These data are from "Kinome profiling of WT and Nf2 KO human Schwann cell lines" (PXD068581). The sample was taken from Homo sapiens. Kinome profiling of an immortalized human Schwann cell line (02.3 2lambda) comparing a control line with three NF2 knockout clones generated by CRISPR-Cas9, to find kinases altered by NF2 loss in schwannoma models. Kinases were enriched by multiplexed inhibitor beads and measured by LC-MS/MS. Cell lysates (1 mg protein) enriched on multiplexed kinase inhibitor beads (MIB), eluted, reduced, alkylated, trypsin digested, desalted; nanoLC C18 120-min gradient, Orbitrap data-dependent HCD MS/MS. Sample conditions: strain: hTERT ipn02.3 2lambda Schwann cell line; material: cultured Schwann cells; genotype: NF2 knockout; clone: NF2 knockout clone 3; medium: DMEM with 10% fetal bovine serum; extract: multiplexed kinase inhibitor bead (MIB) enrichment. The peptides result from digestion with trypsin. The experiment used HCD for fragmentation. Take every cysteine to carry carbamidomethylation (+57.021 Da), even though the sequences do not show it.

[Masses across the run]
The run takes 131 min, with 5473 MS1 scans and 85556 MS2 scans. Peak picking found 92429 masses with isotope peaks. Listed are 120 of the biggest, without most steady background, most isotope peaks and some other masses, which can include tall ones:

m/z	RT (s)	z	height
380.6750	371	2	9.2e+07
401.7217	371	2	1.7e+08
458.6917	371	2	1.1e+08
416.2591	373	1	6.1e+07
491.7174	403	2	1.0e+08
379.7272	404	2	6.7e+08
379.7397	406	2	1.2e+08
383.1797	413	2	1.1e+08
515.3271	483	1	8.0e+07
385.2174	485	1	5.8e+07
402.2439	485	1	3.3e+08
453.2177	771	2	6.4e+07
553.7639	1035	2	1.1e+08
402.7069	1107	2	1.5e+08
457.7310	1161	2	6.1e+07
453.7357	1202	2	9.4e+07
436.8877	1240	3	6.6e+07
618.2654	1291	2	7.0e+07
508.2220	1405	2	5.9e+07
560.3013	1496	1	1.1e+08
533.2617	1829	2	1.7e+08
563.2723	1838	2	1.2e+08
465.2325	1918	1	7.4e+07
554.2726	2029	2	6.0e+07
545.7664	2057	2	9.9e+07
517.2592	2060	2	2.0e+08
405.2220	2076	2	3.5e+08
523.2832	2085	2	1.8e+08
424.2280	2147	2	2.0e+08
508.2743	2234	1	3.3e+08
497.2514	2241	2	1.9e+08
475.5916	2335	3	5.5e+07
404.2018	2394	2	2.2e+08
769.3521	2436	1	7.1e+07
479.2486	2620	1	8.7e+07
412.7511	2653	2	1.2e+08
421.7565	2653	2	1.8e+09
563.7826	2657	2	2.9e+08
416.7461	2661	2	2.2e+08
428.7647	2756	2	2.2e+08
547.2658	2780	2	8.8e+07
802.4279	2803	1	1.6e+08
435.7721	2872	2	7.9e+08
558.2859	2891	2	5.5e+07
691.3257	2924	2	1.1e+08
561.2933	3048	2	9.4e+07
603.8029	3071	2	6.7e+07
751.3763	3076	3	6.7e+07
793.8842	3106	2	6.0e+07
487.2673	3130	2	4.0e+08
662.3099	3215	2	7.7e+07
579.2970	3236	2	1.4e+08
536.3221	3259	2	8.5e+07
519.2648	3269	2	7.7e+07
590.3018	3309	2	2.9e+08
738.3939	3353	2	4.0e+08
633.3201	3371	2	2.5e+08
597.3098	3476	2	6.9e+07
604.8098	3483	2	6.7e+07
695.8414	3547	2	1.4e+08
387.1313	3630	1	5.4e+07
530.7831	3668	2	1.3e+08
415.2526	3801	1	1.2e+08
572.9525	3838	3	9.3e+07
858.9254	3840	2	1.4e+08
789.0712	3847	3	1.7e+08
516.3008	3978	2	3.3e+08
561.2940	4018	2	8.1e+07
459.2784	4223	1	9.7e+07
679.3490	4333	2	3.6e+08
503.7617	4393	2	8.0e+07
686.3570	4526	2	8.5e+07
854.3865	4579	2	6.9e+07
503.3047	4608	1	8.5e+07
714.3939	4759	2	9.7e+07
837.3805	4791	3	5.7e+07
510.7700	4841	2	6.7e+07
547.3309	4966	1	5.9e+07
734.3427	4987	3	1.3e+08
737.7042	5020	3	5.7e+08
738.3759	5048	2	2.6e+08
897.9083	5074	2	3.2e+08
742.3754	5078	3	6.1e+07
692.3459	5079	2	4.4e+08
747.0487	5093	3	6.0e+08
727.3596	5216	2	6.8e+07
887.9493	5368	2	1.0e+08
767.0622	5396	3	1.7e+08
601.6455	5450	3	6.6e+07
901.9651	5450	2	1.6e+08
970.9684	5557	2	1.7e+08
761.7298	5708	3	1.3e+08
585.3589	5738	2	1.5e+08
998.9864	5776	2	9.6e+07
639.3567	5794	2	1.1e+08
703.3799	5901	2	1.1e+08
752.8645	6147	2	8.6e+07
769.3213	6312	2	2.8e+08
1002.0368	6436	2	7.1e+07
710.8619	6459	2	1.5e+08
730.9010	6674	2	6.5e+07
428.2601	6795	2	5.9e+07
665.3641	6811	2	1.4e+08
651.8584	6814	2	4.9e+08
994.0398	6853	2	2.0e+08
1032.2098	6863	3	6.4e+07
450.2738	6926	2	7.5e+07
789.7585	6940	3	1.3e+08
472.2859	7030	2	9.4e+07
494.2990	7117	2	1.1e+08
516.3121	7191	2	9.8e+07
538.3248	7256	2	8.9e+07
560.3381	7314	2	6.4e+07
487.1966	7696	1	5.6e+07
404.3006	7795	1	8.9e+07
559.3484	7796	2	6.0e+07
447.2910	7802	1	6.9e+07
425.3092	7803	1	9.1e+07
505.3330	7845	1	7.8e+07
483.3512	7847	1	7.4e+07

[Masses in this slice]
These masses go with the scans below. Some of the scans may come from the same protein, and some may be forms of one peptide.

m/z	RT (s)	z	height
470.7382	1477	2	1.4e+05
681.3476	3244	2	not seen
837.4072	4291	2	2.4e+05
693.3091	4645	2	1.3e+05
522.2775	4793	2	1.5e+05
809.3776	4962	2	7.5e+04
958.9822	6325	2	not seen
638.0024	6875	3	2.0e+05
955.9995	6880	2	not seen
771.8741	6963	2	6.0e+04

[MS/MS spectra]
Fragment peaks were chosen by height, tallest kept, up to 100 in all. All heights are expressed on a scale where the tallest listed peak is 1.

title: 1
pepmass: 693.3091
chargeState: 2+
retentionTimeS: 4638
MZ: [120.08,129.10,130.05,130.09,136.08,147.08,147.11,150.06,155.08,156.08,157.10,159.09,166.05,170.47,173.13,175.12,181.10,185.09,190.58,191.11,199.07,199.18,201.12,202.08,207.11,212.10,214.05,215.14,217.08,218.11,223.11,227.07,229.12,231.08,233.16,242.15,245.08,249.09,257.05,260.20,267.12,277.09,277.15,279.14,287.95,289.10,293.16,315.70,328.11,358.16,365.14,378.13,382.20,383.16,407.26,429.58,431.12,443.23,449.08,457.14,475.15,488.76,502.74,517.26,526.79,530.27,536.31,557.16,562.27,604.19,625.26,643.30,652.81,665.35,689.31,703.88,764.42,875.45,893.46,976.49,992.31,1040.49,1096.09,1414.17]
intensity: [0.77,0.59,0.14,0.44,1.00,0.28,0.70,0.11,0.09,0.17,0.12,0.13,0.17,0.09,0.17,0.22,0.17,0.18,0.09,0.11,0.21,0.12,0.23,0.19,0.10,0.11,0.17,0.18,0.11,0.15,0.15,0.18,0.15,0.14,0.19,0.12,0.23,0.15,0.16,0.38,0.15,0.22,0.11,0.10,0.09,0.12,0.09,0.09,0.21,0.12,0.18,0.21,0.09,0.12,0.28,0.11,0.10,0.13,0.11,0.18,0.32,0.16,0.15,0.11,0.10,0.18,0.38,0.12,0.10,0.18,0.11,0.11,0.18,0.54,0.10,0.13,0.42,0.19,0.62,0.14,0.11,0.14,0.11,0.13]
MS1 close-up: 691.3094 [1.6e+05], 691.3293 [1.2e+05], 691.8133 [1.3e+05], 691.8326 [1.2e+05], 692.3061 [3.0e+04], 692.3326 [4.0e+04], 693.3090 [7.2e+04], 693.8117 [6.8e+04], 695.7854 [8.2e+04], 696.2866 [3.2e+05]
Proposed peptides:
* EDTM[Oxidation]EVEEFLK (99%)
From: Tyrosine-protein kinase ABL1 (ABL1, P00519) (or a close relative)
Peak labels: 147.11 = y1, 260.20 = y2, 407.26 = y3, 536.31 = y4, 665.35 = y5, 764.42 = y6, 893.46 = y7, 1040.49 = y8, 245.08 = b2, 129.10 = y1-H2O, 130.09 = y1-NH3, 875.45 = y7-H2O, 976.49 = y8-CH4SO, 562.27 = y9-H2O(2+), 227.07 = b2-H2O, 328.11 = b3-H2O, 475.15 = b4-H2O, 604.19 = b5-H2O, 217.08 = a2, 358.16 = internal-EVE, 378.13 = internal-TM[Oxidation]E, 120.08 = Imm-F

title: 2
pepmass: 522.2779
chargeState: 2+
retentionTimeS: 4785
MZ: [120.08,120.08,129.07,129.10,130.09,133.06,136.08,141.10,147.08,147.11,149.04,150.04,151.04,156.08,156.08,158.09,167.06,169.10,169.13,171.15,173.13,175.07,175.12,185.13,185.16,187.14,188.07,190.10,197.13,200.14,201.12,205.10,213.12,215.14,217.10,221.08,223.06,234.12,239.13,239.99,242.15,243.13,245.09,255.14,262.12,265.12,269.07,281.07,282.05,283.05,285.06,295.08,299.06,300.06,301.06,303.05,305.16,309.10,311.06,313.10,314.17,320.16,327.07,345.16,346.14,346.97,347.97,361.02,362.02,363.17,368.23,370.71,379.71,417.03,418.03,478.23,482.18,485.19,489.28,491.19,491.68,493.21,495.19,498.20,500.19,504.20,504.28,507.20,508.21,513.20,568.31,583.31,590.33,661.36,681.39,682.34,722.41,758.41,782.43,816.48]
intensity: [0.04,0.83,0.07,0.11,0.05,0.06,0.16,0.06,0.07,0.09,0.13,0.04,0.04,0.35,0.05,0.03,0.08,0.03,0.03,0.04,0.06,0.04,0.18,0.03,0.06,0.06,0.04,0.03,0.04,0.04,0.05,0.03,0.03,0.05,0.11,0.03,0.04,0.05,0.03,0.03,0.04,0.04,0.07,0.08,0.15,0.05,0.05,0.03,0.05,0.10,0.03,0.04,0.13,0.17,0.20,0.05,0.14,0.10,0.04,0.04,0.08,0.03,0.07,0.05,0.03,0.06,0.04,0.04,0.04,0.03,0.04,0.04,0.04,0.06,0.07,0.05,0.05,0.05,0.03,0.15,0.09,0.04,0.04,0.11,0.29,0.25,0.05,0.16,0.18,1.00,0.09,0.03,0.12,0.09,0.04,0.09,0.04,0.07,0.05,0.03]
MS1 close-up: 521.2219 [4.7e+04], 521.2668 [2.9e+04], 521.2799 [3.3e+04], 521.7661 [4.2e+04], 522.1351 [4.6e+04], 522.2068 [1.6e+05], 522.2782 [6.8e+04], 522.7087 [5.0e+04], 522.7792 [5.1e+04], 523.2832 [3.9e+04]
Proposed peptides:
* FNTLAELVH (80%)
From: Tyrosine-protein kinase ABL1 (ABL1, P00519), if the peptide is right
Peak labels: 156.08 = y1, 255.14 = y2, 368.23 = y3, 568.31 = y5, 681.39 = y6, 782.43 = y7, 262.12 = b2, 363.17 = b3, 245.09 = b2-NH3, 345.16 = b3-H2O, 346.14 = b3-NH3, 234.12 = a2, 314.17 = internal-LAE, 120.08 = Imm-F

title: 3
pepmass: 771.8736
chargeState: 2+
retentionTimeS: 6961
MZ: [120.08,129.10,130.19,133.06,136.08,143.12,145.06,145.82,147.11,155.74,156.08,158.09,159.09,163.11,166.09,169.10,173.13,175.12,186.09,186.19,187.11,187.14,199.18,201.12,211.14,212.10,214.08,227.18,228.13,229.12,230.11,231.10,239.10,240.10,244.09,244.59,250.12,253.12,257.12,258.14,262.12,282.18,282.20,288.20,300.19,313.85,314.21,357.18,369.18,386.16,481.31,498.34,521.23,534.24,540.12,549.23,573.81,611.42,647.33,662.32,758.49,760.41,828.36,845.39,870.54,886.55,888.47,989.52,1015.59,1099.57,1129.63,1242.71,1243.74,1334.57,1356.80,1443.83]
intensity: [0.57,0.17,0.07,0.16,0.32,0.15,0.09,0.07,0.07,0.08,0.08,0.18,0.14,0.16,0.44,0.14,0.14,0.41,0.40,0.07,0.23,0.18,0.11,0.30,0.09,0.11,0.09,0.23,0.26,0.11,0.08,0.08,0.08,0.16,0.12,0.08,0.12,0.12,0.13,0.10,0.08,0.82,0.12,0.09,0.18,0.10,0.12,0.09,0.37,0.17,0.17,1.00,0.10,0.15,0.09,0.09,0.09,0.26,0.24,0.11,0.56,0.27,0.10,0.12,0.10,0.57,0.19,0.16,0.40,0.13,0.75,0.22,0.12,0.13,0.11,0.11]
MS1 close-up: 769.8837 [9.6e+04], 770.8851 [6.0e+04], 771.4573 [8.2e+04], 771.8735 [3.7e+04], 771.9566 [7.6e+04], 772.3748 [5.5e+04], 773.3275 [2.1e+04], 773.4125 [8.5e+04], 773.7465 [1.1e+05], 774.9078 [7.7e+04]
Proposed peptides:
* NAAEYLLSSGINGSF (85%)
From: Tyrosine-protein kinase ABL1 (ABL1, P00519)
Peak labels: 166.09 = y1, 253.12 = y2, 186.09 = b2, 257.12 = b3, 386.16 = b4, 549.23 = b5, 662.32 = b6, 240.10 = b3-NH3, 158.09 = a2, 521.23 = a5, 120.08 = Imm-F, 136.08 = Imm-Y

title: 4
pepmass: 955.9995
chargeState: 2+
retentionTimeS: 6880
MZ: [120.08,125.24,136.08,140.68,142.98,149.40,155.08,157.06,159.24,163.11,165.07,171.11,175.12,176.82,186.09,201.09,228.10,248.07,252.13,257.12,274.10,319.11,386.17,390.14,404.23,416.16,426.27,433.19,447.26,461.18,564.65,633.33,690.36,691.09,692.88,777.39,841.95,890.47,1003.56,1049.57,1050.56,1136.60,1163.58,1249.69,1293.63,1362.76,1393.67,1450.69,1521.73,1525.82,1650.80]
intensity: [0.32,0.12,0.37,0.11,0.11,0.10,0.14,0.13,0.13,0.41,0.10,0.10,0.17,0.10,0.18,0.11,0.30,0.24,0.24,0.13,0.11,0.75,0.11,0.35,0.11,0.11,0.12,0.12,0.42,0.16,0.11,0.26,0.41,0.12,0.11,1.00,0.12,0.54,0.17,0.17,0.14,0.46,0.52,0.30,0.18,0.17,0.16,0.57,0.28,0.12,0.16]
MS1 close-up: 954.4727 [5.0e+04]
Relative to scan 3, this peptide measures about 368.25 Da heavier. Shared peaks include that scan's b2, b3 and b4.
Proposed peptides:
* NAAEYLLSSGINGSFLVR (90%)
From: Tyrosine-protein kinase ABL1 (ABL1, P00519)
Peak labels: 175.12 = y1, 1049.57 = y10, 1136.60 = y11, 1249.69 = y12, 1362.76 = y13, 1525.82 = y14, 186.09 = b2, 257.12 = b3, 386.17 = b4, 890.47 = y17-NH3(2+), 447.26 = internal-SFLV, 120.08 = Imm-F, 136.08 = Imm-Y

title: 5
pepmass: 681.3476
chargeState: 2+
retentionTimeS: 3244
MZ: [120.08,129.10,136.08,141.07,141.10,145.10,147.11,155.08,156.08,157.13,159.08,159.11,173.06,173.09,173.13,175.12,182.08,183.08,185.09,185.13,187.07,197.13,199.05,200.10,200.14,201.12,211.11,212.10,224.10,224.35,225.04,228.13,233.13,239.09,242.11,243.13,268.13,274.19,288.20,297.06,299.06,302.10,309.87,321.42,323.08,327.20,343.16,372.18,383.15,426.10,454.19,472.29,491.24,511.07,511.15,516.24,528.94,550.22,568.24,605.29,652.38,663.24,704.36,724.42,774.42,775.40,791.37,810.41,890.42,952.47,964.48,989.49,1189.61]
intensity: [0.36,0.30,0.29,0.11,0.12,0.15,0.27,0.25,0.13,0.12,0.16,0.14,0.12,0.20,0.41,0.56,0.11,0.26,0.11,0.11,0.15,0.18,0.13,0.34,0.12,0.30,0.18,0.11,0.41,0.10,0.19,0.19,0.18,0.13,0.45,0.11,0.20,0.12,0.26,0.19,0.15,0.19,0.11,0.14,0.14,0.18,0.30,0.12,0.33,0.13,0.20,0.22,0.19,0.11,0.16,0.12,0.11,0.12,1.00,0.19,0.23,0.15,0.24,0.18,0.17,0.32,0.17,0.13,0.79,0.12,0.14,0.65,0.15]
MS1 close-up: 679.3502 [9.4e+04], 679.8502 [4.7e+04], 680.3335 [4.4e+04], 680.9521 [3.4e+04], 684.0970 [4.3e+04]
Proposed peptides:
* ATSLVDAVNSDAAK (99%)
From: Tyrosine-protein kinase ABL1 (ABL1, P00519)
Peak labels: 147.11 = y1, 491.24 = y5, 605.29 = y6, 704.36 = y7, 775.40 = y8, 890.42 = y9, 989.49 = y10, 1189.61 = y12, 173.09 = b2, 129.10 = y1-H2O, 200.14 = y2-H2O, 201.12 = y2-NH3, 155.08 = b2-H2O, 242.11 = b3-H2O, 145.10 = a2

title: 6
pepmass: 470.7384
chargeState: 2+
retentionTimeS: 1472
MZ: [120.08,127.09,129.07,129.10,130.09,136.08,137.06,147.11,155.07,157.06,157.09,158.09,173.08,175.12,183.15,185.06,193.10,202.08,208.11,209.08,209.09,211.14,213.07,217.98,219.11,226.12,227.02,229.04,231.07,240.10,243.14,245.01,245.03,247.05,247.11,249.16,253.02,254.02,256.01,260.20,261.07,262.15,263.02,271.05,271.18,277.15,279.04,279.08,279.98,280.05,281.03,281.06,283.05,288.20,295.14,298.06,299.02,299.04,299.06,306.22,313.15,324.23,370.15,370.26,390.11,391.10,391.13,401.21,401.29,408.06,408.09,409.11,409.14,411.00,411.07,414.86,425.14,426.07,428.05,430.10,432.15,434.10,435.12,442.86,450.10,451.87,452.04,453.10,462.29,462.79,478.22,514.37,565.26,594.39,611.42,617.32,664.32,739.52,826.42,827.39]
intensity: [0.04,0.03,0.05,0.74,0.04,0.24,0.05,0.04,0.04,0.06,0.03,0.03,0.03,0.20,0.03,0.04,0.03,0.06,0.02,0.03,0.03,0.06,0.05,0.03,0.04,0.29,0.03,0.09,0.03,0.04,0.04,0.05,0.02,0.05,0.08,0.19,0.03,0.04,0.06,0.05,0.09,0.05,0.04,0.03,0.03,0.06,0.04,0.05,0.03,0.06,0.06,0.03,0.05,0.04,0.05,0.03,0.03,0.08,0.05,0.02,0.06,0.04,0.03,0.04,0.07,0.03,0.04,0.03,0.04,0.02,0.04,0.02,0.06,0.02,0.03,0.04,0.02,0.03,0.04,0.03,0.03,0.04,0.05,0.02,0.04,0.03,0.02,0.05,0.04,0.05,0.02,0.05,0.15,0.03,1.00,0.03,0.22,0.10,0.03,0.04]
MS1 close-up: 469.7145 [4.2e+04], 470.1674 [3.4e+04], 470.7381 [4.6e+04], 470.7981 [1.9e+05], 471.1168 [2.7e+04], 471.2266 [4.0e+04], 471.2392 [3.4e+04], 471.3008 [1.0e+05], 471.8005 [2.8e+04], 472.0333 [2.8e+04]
Proposed peptides:
* LYVSSESR (99%)
From: Tyrosine-protein kinase ABL1 (ABL1, P00519)
Peak labels: 175.12 = y1, 262.15 = y2, 478.22 = y4, 565.26 = y5, 664.32 = y6, 827.39 = y7, 277.15 = b2, 158.09 = y1-NH3, 249.16 = a2, 136.08 = Imm-Y
Likely co-fragmented peptide: SNKPIILR, charge 2, m/z 470.80; its peaks: 202.08 = b2, 288.20 = y2, 401.29 = y3, 514.37 = y4, 611.42 = y5, 739.52 = y6

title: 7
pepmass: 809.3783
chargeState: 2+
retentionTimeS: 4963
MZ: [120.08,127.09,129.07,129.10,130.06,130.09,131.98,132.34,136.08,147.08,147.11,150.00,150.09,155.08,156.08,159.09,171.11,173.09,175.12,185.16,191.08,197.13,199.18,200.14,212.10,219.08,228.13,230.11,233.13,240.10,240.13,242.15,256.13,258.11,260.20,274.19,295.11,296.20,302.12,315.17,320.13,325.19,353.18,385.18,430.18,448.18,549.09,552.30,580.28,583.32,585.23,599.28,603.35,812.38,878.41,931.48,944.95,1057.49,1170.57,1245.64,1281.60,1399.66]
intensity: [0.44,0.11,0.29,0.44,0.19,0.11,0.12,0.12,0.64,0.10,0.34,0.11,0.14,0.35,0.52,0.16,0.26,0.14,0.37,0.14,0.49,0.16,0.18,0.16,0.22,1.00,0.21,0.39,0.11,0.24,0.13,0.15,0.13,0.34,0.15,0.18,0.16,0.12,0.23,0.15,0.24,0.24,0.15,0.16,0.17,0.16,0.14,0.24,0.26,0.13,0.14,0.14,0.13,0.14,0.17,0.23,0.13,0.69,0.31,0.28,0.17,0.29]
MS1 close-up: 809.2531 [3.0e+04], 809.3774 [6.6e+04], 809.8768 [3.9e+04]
Proposed peptides:
* M[Oxidation]ATQISSAMEYLEK (98%)
From: Tyrosine-protein kinase ABL1 (ABL1, P00519) (or a close relative)
Peak labels: 147.11 = y1, 552.30 = y4, 812.38 = y6, 1057.49 = y9, 1170.57 = y10, 219.08 = b2, 320.13 = b3, 448.18 = b4, 129.10 = y1-H2O, 130.09 = y1-NH3, 1281.60 = y11-NH3, 155.08 = b2-CH4SO, 256.13 = b3-CH4SO, 302.12 = b3-H2O, 430.18 = b4-H2O, 191.08 = a2, 136.08 = Imm-Y

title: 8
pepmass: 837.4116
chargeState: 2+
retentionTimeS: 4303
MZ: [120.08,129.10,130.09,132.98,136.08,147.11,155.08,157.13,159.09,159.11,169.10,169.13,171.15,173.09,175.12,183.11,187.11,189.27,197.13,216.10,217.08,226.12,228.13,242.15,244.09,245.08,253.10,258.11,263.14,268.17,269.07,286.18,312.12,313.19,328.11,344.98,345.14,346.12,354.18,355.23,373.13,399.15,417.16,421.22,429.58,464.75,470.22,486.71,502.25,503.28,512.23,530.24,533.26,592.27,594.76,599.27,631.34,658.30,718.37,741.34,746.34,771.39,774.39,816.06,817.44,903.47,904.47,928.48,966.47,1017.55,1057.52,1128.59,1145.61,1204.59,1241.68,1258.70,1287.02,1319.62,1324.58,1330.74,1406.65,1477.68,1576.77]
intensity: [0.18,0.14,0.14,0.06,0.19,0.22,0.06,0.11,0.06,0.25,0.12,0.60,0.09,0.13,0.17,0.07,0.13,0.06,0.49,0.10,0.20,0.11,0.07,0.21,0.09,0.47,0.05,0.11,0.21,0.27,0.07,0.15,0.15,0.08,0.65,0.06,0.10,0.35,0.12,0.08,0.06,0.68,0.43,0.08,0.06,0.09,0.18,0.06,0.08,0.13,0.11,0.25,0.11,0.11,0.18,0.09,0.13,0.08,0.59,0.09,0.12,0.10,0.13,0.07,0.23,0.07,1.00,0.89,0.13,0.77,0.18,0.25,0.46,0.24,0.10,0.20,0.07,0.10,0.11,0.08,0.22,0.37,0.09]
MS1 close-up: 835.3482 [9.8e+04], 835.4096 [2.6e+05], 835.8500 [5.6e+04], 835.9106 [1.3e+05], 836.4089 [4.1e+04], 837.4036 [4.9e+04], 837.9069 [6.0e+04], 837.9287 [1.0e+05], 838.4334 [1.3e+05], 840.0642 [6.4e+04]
Proposed peptides:
* PVASDFEPQGLSEAAR (99%)
From: Tyrosine-protein kinase ABL1 (ABL1, P00519)
Peak labels: 175.12 = y1, 533.26 = y5, 928.48 = y9, 464.75 = y9(2+), 1057.52 = y10, 1204.59 = y11, 1319.62 = y12, 1406.65 = y13, 1477.68 = y14, 1576.77 = y15, 197.13 = b2, 268.17 = b3, 470.22 = b5, 746.34 = b7, 169.13 = a2, 120.08 = Imm-F

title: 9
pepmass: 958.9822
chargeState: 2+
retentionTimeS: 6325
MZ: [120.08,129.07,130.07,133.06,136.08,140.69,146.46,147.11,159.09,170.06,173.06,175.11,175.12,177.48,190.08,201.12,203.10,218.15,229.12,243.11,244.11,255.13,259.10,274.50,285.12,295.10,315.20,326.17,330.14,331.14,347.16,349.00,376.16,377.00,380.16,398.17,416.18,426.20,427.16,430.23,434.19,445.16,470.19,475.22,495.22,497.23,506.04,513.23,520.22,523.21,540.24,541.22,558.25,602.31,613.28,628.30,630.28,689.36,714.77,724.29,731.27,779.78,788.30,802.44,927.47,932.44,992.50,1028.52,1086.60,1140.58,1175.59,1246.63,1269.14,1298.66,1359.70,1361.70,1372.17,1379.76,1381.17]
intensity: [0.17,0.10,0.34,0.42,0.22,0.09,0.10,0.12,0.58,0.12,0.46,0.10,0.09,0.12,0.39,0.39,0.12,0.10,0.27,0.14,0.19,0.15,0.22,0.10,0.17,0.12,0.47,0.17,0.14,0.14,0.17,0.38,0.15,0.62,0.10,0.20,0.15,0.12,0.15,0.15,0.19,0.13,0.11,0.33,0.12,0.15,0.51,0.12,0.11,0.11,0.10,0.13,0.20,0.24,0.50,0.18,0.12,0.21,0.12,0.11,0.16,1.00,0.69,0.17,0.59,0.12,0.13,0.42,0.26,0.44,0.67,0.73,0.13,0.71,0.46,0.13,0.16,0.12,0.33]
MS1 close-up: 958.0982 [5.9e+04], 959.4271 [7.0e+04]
Proposed peptides:
* DISNGALAFTPLDTADPAK (99%)
From: Tyrosine-protein kinase ABL1 (ABL1, P00519)
Peak labels: 147.11 = y1, 218.15 = y2, 315.20 = y3, 430.23 = y4, 602.31 = y6, 927.47 = y9, 1028.52 = y10, 1175.59 = y11, 1246.63 = y12, 1359.70 = y13, 229.12 = b2, 558.25 = b6, 470.19 = b5-NH3, 540.24 = b6-H2O, 541.22 = b6-NH3, 201.12 = a2, 243.11 = internal-NGA, 259.10 = internal-SNG, 326.17 = internal-PLD, 330.14 = internal-SNGA, 613.28 = internal-PLDTAD, 120.08 = Imm-F

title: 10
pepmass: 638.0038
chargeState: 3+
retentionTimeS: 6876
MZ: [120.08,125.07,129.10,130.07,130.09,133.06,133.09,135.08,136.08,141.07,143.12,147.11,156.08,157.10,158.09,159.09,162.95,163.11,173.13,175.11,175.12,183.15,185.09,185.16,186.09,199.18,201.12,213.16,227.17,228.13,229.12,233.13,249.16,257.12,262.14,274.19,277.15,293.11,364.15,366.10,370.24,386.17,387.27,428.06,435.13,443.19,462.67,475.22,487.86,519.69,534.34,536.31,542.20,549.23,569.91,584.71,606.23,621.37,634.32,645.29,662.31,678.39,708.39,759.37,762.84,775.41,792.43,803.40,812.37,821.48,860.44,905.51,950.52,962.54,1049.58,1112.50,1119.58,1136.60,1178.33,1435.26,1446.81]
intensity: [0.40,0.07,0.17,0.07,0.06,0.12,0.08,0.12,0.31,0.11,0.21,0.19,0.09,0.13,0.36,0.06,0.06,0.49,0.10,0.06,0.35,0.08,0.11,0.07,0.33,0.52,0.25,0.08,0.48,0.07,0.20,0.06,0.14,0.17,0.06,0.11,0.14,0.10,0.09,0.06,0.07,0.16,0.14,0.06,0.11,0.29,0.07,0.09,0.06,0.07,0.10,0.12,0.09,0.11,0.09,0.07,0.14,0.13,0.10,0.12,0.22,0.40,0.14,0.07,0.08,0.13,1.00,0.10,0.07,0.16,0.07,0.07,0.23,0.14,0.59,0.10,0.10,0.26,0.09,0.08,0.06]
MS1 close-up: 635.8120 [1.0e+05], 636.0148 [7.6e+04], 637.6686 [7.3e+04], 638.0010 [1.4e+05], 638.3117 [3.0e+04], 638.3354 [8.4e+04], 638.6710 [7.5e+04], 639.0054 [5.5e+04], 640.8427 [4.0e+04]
Proposed peptides:
* NAAEYLLSSGINGSFLVR selected as M+1 (99%)
From: Tyrosine-protein kinase ABL1 (ABL1, P00519)
Peak labels: 175.12 = y1, 274.19 = y2, 387.27 = y3, 534.34 = y4, 621.37 = y5, 678.39 = y6, 792.43 = y7, 905.51 = y8, 962.54 = y9, 1049.58 = y10, 1136.60 = y11, 186.09 = b2, 257.12 = b3, 386.17 = b4, 549.23 = b5, 662.31 = b6, 1119.58 = b11, 370.24 = y3-NH3, 645.29 = b6-NH3, 158.09 = a2, 634.32 = a6, 173.13 = internal-LS-CO, 185.16 = internal-LV-CO, 199.18 = internal-LL-CO, 201.12 = internal-LS, 213.16 = internal-LV, 227.17 = internal-LL, 228.13 = internal-IN, 249.16 = internal-YL-CO, 277.15 = internal-YL, 293.11 = internal-EY, 364.15 = internal-AEY, 120.08 = Imm-F, 136.08 = Imm-Y

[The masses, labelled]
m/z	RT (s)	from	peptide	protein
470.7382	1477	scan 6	LYVSSESR	ABL1
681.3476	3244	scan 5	ATSLVDAVNSDAAK	ABL1
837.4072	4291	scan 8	PVASDFEPQGLSEAAR	ABL1
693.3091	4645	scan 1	EDTM[Oxidation]EVEEFLK	ABL1 (or a close relative)
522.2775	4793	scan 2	FNTLAELVH (uncertain)	ABL1, if the peptide is right
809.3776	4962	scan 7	M[Oxidation]ATQISSAMEYLEK	ABL1 (or a close relative)
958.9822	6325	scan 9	DISNGALAFTPLDTADPAK	ABL1
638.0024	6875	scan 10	NAAEYLLSSGINGSFLVR selected as M+1	ABL1
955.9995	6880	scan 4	NAAEYLLSSGINGSFLVR	ABL1
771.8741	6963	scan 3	NAAEYLLSSGINGSF	ABL1

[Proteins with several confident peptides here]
- Scans 1, 3, 4, 5, 6, 7, 8, 9 and 10: 8 peptides of Tyrosine-protein kinase ABL1 (ABL1, P00519). These scans cover residues 32-47, 135-152, 184-191, 275-285, 343-356, 640-658 and 934-947 of its 1130 residues. 2 of the peptides could also come from a close relative. Scan 2 may belong here too.